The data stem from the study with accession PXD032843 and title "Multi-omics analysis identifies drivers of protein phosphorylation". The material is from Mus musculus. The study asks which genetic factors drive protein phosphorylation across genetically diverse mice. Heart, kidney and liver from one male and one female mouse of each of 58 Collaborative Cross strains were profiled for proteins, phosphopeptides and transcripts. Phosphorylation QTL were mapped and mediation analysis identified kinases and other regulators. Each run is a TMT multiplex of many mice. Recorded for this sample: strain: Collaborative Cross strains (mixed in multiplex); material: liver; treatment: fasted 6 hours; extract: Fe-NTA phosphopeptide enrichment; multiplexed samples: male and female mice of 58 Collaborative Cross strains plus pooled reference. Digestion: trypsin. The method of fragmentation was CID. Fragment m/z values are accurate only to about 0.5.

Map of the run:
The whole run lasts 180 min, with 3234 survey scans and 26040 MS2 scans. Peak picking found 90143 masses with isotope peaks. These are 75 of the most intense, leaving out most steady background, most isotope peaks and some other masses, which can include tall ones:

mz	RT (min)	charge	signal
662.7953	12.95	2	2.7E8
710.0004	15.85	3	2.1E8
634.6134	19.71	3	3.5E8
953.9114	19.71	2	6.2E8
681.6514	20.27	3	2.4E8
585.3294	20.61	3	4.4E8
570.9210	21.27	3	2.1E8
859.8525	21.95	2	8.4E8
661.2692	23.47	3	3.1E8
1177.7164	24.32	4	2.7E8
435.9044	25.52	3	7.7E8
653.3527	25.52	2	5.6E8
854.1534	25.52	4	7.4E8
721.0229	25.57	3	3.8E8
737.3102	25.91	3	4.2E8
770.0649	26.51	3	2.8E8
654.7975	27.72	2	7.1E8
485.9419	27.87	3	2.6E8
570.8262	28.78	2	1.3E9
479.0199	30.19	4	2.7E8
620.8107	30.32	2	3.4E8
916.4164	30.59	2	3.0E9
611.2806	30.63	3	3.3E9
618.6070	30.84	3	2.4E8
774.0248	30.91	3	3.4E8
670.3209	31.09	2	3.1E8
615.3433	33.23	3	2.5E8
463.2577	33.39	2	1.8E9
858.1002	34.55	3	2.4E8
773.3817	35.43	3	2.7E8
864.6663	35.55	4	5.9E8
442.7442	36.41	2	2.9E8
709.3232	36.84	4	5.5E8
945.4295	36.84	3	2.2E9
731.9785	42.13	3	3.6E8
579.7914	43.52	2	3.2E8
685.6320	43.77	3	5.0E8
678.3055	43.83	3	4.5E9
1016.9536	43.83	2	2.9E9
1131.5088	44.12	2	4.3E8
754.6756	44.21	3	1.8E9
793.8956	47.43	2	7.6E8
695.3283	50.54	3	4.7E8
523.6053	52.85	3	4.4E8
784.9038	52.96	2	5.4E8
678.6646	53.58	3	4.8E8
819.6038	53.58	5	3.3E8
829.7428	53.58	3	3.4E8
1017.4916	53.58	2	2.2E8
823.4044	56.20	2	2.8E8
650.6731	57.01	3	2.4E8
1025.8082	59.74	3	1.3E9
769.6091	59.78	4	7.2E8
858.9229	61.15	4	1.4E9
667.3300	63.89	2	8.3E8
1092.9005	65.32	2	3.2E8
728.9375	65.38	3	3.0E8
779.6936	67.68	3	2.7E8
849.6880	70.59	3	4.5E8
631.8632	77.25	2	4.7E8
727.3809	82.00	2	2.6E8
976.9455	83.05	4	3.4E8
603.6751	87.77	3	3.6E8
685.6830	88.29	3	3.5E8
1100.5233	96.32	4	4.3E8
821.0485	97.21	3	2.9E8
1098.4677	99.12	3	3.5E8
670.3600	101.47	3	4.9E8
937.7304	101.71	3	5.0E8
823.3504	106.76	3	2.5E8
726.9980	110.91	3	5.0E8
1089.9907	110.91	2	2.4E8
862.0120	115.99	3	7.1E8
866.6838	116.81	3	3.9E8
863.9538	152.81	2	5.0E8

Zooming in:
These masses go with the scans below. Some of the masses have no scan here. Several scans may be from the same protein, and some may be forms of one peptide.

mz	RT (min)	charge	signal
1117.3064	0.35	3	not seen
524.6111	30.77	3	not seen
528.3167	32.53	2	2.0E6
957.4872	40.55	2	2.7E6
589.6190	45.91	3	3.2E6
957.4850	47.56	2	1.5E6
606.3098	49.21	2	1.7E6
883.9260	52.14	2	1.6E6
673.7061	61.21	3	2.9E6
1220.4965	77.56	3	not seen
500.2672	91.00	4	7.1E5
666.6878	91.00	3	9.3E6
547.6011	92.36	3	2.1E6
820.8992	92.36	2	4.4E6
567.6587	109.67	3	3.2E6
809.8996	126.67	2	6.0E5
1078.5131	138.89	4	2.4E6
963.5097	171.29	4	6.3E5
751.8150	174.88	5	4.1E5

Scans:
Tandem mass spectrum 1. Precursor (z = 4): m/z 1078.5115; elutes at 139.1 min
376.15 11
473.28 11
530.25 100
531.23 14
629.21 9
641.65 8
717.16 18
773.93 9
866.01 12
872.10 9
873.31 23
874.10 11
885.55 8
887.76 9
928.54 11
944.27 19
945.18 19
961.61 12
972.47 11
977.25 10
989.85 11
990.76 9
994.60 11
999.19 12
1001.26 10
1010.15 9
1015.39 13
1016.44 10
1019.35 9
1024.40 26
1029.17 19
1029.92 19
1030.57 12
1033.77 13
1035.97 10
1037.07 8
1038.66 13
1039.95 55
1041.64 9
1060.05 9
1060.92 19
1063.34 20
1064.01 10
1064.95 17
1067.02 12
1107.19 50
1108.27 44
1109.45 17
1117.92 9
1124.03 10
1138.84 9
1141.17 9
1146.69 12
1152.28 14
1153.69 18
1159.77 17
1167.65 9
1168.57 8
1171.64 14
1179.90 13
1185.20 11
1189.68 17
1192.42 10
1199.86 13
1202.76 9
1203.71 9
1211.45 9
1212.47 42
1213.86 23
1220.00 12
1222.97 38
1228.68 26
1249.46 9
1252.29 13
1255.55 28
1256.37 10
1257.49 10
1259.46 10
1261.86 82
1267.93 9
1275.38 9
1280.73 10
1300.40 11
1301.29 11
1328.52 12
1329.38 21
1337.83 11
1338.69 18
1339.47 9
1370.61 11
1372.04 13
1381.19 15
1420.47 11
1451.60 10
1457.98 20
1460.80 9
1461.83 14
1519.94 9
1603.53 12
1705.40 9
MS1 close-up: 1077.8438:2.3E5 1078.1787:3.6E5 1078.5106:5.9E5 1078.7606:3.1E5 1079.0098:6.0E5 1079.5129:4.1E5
Leading candidate: (+229.16)-TAEDAGVAYPSVEDS(+79.97)QEVC(+57.02)TTSFSTSPPSQLMVPGK(+229.16) (40%); or (+229.16)-TAEDAGVAYPSVEDSQEVC(+57.02)TTSFSTS(+79.97)PPSQLMVPGK(+229.16) (25%); or (+229.16)-TAEDAGVAYPS(+79.97)VEDSQEVC(+57.02)TTSFSTSPPSQLMVPGK(+229.16) (10%); or (+229.16)-TAEDAGVAYPSVEDSQEVC(+57.02)TTS(+79.97)FSTSPPSQLMVPGK(+229.16) (5%)
Peak annotations for the leading candidate:
m/z 376.15: y1+
m/z 530.25: y3+
m/z 629.21: y4+
m/z 641.65: y10++
m/z 1255.55: y21++
m/z 717.16: b5+
m/z 944.27: b8+
m/z 1107.19: b9+
m/z 1030.57: b18-H3PO4++
m/z 1211.45: b21-H3PO4++
m/z 1328.52: b23-H3PO4++
m/z 1372.04: b24-H3PO4++
m/z 873.31: b7+ or y6+
m/z 531.23: y3+ M+1
m/z 1108.27: b9+ M+1

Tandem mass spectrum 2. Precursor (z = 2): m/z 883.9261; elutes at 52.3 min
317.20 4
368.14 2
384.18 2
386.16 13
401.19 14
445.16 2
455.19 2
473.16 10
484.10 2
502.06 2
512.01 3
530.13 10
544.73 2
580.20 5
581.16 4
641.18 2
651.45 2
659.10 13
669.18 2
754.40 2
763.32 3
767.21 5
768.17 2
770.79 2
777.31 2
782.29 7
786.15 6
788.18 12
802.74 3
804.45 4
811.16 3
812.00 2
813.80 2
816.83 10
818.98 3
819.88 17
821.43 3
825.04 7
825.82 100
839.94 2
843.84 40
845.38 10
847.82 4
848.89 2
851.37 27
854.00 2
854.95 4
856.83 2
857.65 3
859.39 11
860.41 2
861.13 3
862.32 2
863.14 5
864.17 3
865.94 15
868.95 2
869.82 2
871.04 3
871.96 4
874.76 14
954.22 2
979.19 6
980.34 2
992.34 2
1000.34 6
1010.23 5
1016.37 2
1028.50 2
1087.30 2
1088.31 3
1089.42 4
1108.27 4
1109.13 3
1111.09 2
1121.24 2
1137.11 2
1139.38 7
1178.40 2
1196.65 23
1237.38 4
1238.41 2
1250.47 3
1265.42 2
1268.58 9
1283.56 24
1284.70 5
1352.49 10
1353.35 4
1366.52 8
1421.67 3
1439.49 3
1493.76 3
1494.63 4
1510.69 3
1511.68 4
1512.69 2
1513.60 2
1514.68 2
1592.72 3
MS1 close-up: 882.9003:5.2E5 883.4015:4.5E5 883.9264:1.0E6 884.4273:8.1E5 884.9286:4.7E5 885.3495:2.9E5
Leading candidate: (+229.16)-SS(+79.97)SPVLVEEEPER (70%); or (+229.16)-SSS(+79.97)PVLVEEEPER (25%)
Peak annotations for the leading candidate:
m/z 401.19: y3+
m/z 530.13: y4+
m/z 659.10: y5+
m/z 788.18: y6+
m/z 1000.34: y8+
m/z 1196.65: y10+
m/z 1283.56: y11+
m/z 317.20: b1+
m/z 484.10: b2+
m/z 767.21: b5+
m/z 1237.38: b9+
m/z 1366.52: b10+
m/z 1592.72: b12+
m/z 384.18: y3-NH3+
m/z 641.18: y5-H2O+
m/z 1352.49: y12-H3PO4+
m/z 386.16: b2-H3PO4+
m/z 473.16: b3-H3PO4+
m/z 669.18: b5-H3PO4+
m/z 782.29: b6-H3PO4+
m/z 1139.38: b9-H3PO4+
m/z 1268.58: b10-H3PO4+
m/z 1494.63: b12-H3PO4+
m/z 874.76: p-H2O++
m/z 768.17: b5+ M+1
m/z 1238.41: b9+ M+1
m/z 1284.70: y11+ M+1
m/z 1353.35: y12-H3PO4+ M+1

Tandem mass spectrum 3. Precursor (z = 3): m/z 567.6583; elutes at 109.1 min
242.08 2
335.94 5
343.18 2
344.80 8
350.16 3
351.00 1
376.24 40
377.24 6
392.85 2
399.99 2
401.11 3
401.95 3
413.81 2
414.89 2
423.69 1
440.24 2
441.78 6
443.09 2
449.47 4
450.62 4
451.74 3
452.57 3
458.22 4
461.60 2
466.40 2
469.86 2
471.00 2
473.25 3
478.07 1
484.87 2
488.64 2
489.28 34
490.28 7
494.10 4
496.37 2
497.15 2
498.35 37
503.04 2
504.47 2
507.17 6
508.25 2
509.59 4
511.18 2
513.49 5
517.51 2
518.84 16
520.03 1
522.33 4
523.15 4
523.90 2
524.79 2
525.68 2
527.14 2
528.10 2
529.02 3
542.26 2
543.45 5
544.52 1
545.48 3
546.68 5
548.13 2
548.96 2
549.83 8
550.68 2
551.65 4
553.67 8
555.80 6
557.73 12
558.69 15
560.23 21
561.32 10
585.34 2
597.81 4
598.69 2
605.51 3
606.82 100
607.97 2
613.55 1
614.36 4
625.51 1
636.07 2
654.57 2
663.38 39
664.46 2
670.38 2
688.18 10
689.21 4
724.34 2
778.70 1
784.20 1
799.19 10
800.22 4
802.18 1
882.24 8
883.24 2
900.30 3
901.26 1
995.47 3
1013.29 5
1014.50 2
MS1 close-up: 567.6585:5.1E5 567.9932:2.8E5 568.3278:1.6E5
Leading candidate: (+229.16)-STS(+79.97)TITLQALK(+229.16) (30%); or (+229.16)-S(+79.97)TSTITLQALK(+229.16) (30%); or (+229.16)-STST(+79.97)ITLQALK(+229.16) (25%); or (+229.16)-ST(+79.97)STITLQALK(+229.16) (15%)
Peak annotations for the leading candidate:
m/z 376.24: y1+
m/z 489.28: y2+
m/z 560.23: y3+
m/z 688.18: y4+
m/z 558.69: y8++
m/z 799.19: b5+
m/z 900.30: b6+
m/z 1013.29: b7+
m/z 606.82: b9++
m/z 663.38: b10++
m/z 498.35: b7-H2O++
m/z 557.73: b9-H3PO4++
m/z 377.24: y1+ M+1
m/z 490.28: y2+ M+1
m/z 561.32: y3+ M+1
m/z 689.21: y4+ M+1
m/z 800.22: b5+ M+1
m/z 901.26: b6+ M+1

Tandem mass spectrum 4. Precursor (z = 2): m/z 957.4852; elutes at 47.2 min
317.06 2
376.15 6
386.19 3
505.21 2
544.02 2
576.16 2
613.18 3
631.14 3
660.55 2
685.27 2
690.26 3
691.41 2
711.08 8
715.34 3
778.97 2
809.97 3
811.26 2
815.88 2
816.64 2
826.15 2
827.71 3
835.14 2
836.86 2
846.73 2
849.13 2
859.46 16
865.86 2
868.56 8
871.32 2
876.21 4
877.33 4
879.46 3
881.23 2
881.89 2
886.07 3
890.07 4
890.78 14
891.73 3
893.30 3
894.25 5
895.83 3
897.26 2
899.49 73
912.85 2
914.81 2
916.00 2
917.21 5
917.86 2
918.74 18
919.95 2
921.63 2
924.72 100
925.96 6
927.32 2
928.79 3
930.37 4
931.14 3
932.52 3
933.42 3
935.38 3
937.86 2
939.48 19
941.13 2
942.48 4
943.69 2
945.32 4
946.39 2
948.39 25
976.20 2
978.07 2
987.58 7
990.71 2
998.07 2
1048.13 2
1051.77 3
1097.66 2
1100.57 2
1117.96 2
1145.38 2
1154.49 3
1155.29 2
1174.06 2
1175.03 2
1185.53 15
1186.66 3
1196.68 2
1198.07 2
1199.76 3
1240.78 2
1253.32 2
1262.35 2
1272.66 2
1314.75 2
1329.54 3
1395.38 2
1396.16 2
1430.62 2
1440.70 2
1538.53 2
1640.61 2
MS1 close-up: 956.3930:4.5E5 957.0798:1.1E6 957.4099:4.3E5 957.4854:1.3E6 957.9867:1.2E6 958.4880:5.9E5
Leading candidate: (+229.16)-SS(+79.97)TGSPTSPINAEK(+229.16) (55%); or (+229.16)-S(+79.97)STGSPTSPINAEK(+229.16) (20%); or (+229.16)-SST(+79.97)GSPTSPINAEK(+229.16) (10%)
Peak annotations for the leading candidate:
m/z 376.15: y1+
m/z 576.16: y3+
m/z 690.26: y4+
m/z 987.58: y7+
m/z 1185.53: y9+
m/z 1329.54: y11+
m/z 1430.62: y12+
m/z 927.32: b7+
m/z 386.19: b2-H3PO4+
m/z 631.14: b5-H3PO4+
m/z 711.08: b5-H2O+
m/z 1440.70: b13-H3PO4+
m/z 948.39: p-H2O++
m/z 1186.66: y9+ M+1

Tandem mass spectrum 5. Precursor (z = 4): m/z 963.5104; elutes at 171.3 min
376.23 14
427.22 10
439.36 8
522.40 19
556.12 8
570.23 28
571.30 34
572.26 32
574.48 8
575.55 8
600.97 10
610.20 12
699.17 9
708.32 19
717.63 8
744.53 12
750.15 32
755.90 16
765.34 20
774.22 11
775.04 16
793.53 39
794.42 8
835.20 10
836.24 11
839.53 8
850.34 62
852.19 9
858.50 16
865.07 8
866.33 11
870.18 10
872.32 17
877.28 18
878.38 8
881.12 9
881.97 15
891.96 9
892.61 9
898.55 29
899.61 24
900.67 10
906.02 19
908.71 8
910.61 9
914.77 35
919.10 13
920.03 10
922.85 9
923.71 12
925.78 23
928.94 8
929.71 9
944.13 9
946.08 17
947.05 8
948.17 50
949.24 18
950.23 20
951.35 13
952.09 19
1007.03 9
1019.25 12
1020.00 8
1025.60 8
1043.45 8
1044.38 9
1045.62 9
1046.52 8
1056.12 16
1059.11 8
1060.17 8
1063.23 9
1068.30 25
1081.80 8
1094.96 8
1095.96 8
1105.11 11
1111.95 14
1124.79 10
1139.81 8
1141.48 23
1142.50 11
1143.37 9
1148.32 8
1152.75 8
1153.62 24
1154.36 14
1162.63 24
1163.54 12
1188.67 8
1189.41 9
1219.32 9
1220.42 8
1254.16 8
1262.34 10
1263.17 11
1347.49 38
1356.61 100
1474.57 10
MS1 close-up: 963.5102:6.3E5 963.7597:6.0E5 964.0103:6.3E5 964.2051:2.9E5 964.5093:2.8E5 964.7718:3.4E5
Leading candidate: (+229.16)-NS(+79.97)NPIIAELSQAM(+15.99)NSGTVLSK(+229.16)PS(+79.97)PPLPPK(+229.16) (50%); or (+229.16)-NSNPIIAELSQAM(+15.99)NS(+79.97)GTVLSK(+229.16)PS(+79.97)PPLPPK(+229.16) (25%); or (+229.16)-NSNPIIAELS(+79.97)QAM(+15.99)NSGTVLSK(+229.16)PS(+79.97)PPLPPK(+229.16) (20%)
Peak annotations for the leading candidate:
m/z 376.23: y1+
m/z 570.23: y3+
m/z 877.28: y6+
m/z 1044.38: y7+
m/z 1141.48: y8+
m/z 571.30: y8++
m/z 750.15: y9++
m/z 793.53: y10++
m/z 1152.75: y17++
m/z 835.20: b5+
m/z 1019.25: b7+
m/z 1148.32: b8+
m/z 1043.45: y8-H3PO4+
m/z 850.34: b6-H3PO4+ or y12-H3PO4++
m/z 948.17: b15++ or b6+
m/z 878.38: y6+ M+1
m/z 1142.50: y8+ M+1

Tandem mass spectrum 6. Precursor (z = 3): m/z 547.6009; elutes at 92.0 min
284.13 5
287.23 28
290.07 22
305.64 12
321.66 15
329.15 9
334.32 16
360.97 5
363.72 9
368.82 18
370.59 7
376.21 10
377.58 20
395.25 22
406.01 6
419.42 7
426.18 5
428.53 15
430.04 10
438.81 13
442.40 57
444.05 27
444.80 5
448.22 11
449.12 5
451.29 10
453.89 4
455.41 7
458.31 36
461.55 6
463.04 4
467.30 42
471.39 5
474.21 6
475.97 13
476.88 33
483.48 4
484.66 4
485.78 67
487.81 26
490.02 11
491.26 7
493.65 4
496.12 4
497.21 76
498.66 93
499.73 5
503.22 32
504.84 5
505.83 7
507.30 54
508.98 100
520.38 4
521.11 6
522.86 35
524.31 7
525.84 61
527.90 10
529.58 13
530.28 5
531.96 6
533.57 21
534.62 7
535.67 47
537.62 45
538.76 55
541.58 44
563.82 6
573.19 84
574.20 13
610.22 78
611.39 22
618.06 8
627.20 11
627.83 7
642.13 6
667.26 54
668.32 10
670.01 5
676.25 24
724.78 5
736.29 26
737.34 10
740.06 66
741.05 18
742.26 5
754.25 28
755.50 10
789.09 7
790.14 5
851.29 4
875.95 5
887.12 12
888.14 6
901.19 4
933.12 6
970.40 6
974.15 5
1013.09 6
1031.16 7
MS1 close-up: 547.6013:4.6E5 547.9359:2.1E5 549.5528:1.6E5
Leading candidate: (+229.16)-VPAIGSFS(+79.97)PGEDR (99%)
Peak annotations:
m/z 290.07: y2+
m/z 475.97: y4+
m/z 573.19: y5+
m/z 740.06: y6+
m/z 370.59: y6++
m/z 887.12: y7+
m/z 444.05: y7++
m/z 974.15: y8+
m/z 487.81: y8++
m/z 1031.16: y9+
m/z 329.15: b1+
m/z 426.18: b2+
m/z 497.21: b3+
m/z 610.22: b4+
m/z 667.26: b5+
m/z 754.25: b6+
m/z 377.58: b6++
m/z 451.29: b7++
m/z 676.25: b11++
m/z 642.13: y6-H3PO4+
m/z 321.66: y6-H3PO4++
m/z 395.25: y7-H3PO4++
m/z 467.30: y9-H3PO4++
m/z 736.29: b6-H2O+
m/z 368.82: b6-H2O++
m/z 970.40: b8-H3PO4+
m/z 485.78: b8-H3PO4++
m/z 525.84: b8-H2O++
m/z 627.20: b11-H3PO4++
m/z 541.58: p-H2O+++
m/z 574.20: y5+ M+1
m/z 611.39: b4+ M+1
m/z 668.32: b5+ M+1
m/z 737.34: b6-H2O+ M+1
m/z 741.05: y6+ M+1
m/z 888.14: y7+ M+1

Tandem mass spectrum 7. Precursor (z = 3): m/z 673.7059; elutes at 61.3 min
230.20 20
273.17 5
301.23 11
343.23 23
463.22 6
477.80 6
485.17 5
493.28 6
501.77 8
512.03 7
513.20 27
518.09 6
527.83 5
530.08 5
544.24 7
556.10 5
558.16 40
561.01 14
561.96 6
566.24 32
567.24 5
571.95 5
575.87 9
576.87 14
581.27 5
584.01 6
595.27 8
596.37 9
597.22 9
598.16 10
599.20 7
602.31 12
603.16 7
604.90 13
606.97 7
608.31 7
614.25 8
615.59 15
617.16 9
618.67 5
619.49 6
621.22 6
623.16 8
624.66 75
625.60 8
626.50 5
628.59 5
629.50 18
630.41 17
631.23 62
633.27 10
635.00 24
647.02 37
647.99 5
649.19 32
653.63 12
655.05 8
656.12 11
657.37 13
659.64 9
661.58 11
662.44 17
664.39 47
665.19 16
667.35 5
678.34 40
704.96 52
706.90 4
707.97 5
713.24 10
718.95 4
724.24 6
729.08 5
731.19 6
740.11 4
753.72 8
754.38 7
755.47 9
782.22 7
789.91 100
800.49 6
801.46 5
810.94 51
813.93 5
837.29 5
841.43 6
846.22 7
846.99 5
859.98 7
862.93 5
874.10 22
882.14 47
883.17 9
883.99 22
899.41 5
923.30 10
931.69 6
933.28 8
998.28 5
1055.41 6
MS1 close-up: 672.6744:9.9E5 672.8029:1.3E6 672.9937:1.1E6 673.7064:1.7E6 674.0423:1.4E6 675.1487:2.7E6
Leading candidate: (+229.16)-APDTVSVVK(+229.16)PGS(+79.97)PAR (99%)
Peak annotations:
m/z 343.23: y3+
m/z 664.39: y6+
m/z 561.01: y8++
m/z 859.98: y14++
m/z 301.23: b1+
m/z 513.20: b3+
m/z 614.25: b4+
m/z 713.24: b5+
m/z 800.49: b6+
m/z 899.41: b7+
m/z 678.34: b9++
m/z 755.47: b11++
m/z 923.30: b14++
m/z 566.24: y6-H3PO4+
m/z 604.90: y10-H3PO4++
m/z 704.96: y12-H3PO4++
m/z 596.37: b4-H2O+
m/z 789.91: b12-H3PO4++
m/z 874.10: b14-H3PO4++
m/z 810.94: y14-H3PO4++ or y13++
m/z 665.19: y6+ M+1

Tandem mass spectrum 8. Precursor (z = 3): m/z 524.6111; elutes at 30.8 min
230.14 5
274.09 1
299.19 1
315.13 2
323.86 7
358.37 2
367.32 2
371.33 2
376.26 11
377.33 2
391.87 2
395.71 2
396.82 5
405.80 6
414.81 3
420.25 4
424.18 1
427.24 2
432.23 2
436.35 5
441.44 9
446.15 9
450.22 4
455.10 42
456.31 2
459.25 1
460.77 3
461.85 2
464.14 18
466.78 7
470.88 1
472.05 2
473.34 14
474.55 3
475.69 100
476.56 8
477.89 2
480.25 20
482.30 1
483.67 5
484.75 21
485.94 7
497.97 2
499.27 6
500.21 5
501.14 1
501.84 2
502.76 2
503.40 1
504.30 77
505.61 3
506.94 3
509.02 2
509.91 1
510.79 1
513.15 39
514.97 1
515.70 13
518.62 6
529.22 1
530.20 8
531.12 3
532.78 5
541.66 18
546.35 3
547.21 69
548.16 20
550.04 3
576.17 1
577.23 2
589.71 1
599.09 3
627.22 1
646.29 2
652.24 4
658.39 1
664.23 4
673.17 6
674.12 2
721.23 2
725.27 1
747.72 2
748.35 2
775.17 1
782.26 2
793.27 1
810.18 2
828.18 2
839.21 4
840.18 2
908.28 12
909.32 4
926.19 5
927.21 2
Leading candidate: (+229.16)-QS(+79.97)SLGGSVGNK(+229.16) (50%); or (+229.16)-QSS(+79.97)LGGSVGNK(+229.16) (45%)
Peak annotations for the leading candidate:
m/z 376.26: y1+
m/z 547.21: y3+
m/z 646.29: y4+
m/z 782.26: b5+
m/z 513.15: b8++
m/z 541.66: b9++
m/z 473.34: y2-NH3+
m/z 530.20: y3-NH3+
m/z 427.24: b2-H3PO4+
m/z 371.33: b6-H3PO4++
m/z 455.10: b7-H2O++
m/z 504.30: b8-H2O++
m/z 464.14: b7++ or b8-H3PO4++
m/z 515.70: y9-H2O++ or y9-NH3++
m/z 377.33: y1+ M+1
m/z 531.12: y3-NH3+ M+1
m/z 548.16: y3+ M+1

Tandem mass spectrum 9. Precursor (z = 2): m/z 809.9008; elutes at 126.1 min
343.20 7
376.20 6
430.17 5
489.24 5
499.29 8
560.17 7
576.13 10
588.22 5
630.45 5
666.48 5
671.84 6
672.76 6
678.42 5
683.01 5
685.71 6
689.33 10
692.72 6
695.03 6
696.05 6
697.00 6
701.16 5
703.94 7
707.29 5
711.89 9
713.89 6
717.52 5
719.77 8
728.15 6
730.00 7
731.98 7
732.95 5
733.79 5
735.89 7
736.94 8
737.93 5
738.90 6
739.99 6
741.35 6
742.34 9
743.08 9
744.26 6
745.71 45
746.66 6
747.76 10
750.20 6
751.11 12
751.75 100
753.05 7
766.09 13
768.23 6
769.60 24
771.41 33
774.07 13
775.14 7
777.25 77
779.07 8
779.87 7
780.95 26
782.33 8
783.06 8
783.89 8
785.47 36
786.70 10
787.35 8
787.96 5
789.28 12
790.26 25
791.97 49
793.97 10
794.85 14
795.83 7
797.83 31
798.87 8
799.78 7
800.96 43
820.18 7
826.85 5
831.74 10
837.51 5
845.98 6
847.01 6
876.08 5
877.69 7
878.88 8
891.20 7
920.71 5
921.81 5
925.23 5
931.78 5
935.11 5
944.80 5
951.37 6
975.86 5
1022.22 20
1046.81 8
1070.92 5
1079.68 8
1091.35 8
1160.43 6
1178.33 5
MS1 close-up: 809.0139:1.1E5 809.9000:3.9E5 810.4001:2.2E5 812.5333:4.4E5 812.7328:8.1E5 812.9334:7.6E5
Leading candidate: (+229.16)-LSS(+79.97)MAMISGLSGR (80%); or (+229.16)-LS(+79.97)SMAMISGLSGR (10%)
Peak annotations for the leading candidate:
m/z 489.24: y5+
m/z 576.13: y6+
m/z 689.33: y7+
m/z 1022.22: y10+
m/z 343.20: b1+
m/z 430.17: b2+
m/z 728.15: b4+
m/z 1091.35: y11-H3PO4+
m/z 499.29: b3-H3PO4+
m/z 701.16: b5-H3PO4+
m/z 800.96: p-H2O++

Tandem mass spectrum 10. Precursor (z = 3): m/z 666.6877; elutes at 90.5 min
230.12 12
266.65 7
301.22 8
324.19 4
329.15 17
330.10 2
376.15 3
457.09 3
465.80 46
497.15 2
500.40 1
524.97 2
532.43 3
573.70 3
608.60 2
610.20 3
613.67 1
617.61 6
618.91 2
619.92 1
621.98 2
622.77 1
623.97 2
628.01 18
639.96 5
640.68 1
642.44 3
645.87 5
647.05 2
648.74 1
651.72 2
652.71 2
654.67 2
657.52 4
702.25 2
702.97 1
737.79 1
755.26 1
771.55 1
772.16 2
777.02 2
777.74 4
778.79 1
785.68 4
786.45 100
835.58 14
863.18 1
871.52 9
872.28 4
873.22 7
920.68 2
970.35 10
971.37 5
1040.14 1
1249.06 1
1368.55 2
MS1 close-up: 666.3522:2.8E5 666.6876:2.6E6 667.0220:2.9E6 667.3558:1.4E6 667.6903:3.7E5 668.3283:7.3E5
Against scan 6, this peptide measures about 357.26 Da heavier. Shared peaks include that scan's b1+, b3+ and b4+.
Leading candidate: (+229.16)-VPAIGSFS(+79.97)PGEDRK(+229.16) (99%)
Peak annotations:
m/z 376.15: y1+
m/z 532.43: y2+
m/z 266.65: y2++
m/z 324.19: y3++
m/z 465.80: y6++
m/z 835.58: y13++
m/z 329.15: b1+
m/z 497.15: b3+
m/z 610.20: b4+
m/z 573.70: y8-H3PO4++
m/z 617.61: y9-H3PO4++
m/z 645.87: y10-H3PO4++
m/z 777.74: y12-H2O++
m/z 970.35: b8-H3PO4+
m/z 1368.55: b12-H3PO4+
m/z 301.22: a1+
m/z 786.45: y13-H3PO4++ or y12++
m/z 971.37: b8-H3PO4+ M+1

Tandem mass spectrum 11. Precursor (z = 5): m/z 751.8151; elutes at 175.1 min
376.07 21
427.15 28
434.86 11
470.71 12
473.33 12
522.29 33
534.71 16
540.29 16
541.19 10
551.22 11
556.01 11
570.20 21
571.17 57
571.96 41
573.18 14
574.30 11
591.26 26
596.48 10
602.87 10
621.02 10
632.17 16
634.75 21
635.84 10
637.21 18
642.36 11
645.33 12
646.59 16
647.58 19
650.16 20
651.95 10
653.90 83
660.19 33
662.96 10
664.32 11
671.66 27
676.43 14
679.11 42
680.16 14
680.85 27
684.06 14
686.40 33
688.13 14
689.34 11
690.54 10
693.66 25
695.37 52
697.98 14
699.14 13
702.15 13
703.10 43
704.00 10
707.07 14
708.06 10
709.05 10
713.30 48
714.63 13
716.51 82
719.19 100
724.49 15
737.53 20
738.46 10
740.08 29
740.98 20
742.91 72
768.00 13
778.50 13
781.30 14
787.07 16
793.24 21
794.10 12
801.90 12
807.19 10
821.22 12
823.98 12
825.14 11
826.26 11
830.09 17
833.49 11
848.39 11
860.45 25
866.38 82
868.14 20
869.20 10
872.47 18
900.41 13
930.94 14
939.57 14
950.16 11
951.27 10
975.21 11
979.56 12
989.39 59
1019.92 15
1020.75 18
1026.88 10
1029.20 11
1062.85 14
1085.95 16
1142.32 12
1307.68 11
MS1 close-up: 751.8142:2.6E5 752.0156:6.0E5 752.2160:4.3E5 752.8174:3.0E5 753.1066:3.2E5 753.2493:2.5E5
Leading candidate: (+229.16)-NSNPIIAELSQAMNSGTVLSK(+229.16)PS(+79.97)PPLPPK(+229.16) (90%)
Peak annotations:
m/z 473.33: y2+
m/z 570.20: y3+
m/z 642.36: b4+
m/z 939.57: b7+
m/z 979.56: b17++
m/z 1029.20: b18++
m/z 1307.68: b21++

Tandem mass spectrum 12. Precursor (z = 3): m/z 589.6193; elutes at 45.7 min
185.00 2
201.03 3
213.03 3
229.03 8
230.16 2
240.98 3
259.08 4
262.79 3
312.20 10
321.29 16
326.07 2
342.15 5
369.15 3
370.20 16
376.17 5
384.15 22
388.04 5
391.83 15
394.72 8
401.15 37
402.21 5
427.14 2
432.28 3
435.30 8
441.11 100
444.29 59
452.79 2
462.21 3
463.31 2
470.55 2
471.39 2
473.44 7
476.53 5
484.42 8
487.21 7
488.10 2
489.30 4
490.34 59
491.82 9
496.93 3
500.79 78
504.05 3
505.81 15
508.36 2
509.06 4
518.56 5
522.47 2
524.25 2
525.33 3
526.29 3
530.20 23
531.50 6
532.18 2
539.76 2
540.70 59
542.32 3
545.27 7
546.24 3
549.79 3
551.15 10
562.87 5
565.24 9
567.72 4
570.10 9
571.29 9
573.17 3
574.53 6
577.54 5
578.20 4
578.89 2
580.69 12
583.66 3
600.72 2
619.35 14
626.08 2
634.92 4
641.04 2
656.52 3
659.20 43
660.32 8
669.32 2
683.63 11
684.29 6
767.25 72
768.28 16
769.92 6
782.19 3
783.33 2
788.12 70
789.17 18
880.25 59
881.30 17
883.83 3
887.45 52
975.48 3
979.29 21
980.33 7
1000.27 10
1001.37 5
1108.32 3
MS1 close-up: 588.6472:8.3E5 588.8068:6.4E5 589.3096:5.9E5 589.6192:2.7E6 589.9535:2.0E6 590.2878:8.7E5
Leading candidate: (+229.16)-SSS(+79.97)PVLVEEEPER (50%); or (+229.16)-SS(+79.97)SPVLVEEEPER (30%); or (+229.16)-S(+79.97)SSPVLVEEEPER (20%)
Peak annotations for the leading candidate:
m/z 401.15: y3+
m/z 530.20: y4+
m/z 659.20: y5+
m/z 788.12: y6+
m/z 394.72: y6++
m/z 887.45: y7+
m/z 444.29: y7++
m/z 1000.27: y8+
m/z 500.79: y8++
m/z 767.25: b5+
m/z 880.25: b6+
m/z 979.29: b7+
m/z 490.34: b7++
m/z 1108.32: b8+
m/z 619.35: b9++
m/z 491.82: y8-H2O++
m/z 669.32: b5-H3PO4+
m/z 391.83: b6-H3PO4++
m/z 505.81: b8-H3PO4++
m/z 376.17: a2+
m/z 384.15: y3-NH3+ or b5++
m/z 441.11: b6++ or b7-H3PO4++
m/z 570.10: b4-H3PO4+ or b9-H3PO4++
m/z 683.63: b10++ or b11-H3PO4++
m/z 402.21: y3+ M+1
m/z 660.32: y5+ M+1
m/z 768.28: b5+ M+1
m/z 789.17: y6+ M+1
m/z 881.30: b6+ M+1
m/z 980.33: b7+ M+1
m/z 1001.37: y8+ M+1

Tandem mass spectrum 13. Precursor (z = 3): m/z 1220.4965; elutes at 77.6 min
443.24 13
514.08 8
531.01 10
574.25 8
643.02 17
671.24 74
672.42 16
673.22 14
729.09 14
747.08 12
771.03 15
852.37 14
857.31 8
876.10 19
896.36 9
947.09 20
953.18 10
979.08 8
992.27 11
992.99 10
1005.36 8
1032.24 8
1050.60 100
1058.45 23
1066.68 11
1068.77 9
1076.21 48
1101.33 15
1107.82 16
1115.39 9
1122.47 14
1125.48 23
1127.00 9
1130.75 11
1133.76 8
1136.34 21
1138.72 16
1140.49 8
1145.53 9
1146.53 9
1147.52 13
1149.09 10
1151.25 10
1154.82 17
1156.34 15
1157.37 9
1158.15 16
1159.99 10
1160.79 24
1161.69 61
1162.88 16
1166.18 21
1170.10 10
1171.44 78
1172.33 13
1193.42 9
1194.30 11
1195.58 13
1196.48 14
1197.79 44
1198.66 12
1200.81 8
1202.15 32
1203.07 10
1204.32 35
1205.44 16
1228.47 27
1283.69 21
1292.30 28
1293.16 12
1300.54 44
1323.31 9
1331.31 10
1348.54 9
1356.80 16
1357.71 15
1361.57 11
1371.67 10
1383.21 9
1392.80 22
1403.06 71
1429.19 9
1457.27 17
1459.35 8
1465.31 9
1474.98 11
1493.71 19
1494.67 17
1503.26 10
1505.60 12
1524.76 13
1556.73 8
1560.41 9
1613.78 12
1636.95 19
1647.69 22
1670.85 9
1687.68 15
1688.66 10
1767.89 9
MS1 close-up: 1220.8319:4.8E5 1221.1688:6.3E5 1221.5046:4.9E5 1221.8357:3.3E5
Leading candidate: (+42.01)-M(+15.99)EDPSEEAEQPSGDPGMGMDSVEAGDTT(+79.97)PPTK(+229.16) (95%)
Peak annotations:
m/z 574.25: y3+
m/z 671.24: y4+
m/z 852.37: y5+
m/z 1125.48: y8+
m/z 1196.48: y9+
m/z 1050.60: y18++
m/z 1107.82: y19++
m/z 1136.34: y20++
m/z 1228.47: y22++
m/z 1457.27: y26++
m/z 1613.78: y29++
m/z 531.01: b4+
m/z 747.08: b6+
m/z 876.10: b7+
m/z 947.09: b8+
m/z 1076.21: b9+
m/z 1204.32: b10+
m/z 1560.41: b14+
m/z 729.09: b6-H2O+
m/z 672.42: y4+ M+1
m/z 1205.44: b10+ M+1

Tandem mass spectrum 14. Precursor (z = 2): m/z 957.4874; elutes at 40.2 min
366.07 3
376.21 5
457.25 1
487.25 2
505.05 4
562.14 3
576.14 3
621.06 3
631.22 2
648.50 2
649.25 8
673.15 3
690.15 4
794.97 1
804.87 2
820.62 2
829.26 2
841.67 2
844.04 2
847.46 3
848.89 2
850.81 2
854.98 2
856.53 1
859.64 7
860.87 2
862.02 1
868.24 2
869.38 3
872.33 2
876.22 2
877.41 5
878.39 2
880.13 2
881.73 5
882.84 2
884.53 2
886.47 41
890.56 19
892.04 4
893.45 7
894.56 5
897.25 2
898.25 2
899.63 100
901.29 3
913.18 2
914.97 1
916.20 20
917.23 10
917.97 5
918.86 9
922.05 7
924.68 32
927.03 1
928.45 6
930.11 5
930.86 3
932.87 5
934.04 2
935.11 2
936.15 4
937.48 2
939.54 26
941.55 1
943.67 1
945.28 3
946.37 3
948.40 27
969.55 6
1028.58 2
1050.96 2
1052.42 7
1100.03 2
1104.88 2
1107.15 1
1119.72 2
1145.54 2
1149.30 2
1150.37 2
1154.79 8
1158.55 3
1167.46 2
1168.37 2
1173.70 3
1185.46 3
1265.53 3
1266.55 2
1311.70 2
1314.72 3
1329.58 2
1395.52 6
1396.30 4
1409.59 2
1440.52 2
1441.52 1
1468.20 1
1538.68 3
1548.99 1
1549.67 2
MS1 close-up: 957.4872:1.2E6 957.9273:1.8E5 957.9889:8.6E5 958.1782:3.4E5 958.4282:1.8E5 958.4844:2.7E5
Leading candidate: (+229.16)-SSTGSPTS(+79.97)PINAEK(+229.16) (98%)
Peak annotations:
m/z 1265.53: y9+
m/z 649.25: b5+
m/z 847.46: b7+
m/z 1538.68: b13+
m/z 969.55: y7-H3PO4+
m/z 631.22: b5-H2O+
m/z 916.20: b8-H3PO4+
m/z 948.40: p-H2O++
m/z 917.23: b8-H3PO4+ M+1
m/z 1266.55: y9+ M+1

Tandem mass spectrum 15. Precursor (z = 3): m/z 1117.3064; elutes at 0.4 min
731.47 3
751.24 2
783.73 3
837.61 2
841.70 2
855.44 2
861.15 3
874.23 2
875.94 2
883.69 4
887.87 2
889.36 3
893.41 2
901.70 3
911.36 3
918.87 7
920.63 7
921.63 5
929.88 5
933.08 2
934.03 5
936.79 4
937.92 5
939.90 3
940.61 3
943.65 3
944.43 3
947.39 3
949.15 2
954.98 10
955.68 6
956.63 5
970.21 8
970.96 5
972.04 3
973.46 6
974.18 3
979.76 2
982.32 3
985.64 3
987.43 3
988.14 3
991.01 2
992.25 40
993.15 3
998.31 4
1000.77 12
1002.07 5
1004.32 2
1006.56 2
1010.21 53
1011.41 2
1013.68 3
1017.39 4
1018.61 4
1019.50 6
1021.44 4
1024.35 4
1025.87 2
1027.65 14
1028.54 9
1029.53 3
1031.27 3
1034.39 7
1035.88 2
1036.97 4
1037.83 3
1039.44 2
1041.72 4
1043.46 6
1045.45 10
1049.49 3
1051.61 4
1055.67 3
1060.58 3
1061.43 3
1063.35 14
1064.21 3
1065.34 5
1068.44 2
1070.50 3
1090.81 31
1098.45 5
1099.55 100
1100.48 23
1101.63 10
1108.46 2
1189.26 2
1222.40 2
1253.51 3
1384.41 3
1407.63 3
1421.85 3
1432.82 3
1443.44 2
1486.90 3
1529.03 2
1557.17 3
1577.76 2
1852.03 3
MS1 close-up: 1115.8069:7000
Leading candidate: no peptide assigned

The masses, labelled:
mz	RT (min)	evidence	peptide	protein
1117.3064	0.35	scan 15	no label	-
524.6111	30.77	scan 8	(+229.16)-QS(+79.97)SLGGSVGNK(+229.16) (site uncertain)	Mylk
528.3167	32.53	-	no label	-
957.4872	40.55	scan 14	(+229.16)-SSTGSPTS(+79.97)PINAEK(+229.16)	Mylk
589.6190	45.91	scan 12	(+229.16)-SSS(+79.97)PVLVEEEPER (site uncertain)	Phactr4
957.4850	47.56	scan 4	(+229.16)-SS(+79.97)TGSPTSPINAEK(+229.16) (site uncertain)	Mylk
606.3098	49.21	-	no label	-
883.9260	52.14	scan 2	(+229.16)-SS(+79.97)SPVLVEEEPER (site uncertain)	Phactr4
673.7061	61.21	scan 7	(+229.16)-APDTVSVVK(+229.16)PGS(+79.97)PAR	Rexo1
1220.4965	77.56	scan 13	(+42.01)-M(+15.99)EDPSEEAEQPSGDPGMGMDSVEAGDTT(+79.97)PPTK(+229.16)	Phactr4
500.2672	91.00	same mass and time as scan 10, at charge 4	(+229.16)-VPAIGSFS(+79.97)PGEDRK(+229.16)	Mylk
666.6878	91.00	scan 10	(+229.16)-VPAIGSFS(+79.97)PGEDRK(+229.16)	Mylk
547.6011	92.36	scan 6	(+229.16)-VPAIGSFS(+79.97)PGEDR	Mylk
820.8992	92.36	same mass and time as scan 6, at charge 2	(+229.16)-VPAIGSFS(+79.97)PGEDR	Mylk
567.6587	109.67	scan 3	(+229.16)-STS(+79.97)TITLQALK(+229.16) (site uncertain)	Mylk
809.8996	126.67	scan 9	(+229.16)-LSS(+79.97)MAMISGLSGR (site uncertain)	Mylk
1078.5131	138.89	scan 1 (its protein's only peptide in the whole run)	(+229.16)-TAEDAGVAYPSVEDS(+79.97)QEVC(+57.02)TTSFSTSPPSQLMVPGK(+229.16) (only a guess)	Atg13, if the peptide is right (rests on one peptide)
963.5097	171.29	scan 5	(+229.16)-NS(+79.97)NPIIAELSQAM(+15.99)NSGTVLSK(+229.16)PS(+79.97)PPLPPK(+229.16) (site uncertain)	Phactr4
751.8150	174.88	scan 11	(+229.16)-NSNPIIAELSQAMNSGTVLSK(+229.16)PS(+79.97)PPLPPK(+229.16)	Phactr4

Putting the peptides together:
- Scans 2, 5, 11, 12 and 13: 3 peptides of Phosphatase and actin regulator 4 (Phactr4, Q501J7). These scans cover residues 1-32, 116-128 and 263-291 of its 694 residues.
- Scans 3, 4, 6, 8, 9, 10 and 14: 6 peptides of Myosin light chain kinase, smooth muscle (Mylk, Q6PDN3). These scans cover residues 331-341, 348-361, 375-385, 1780-1792 and 1794-1807 of its 1941 residues.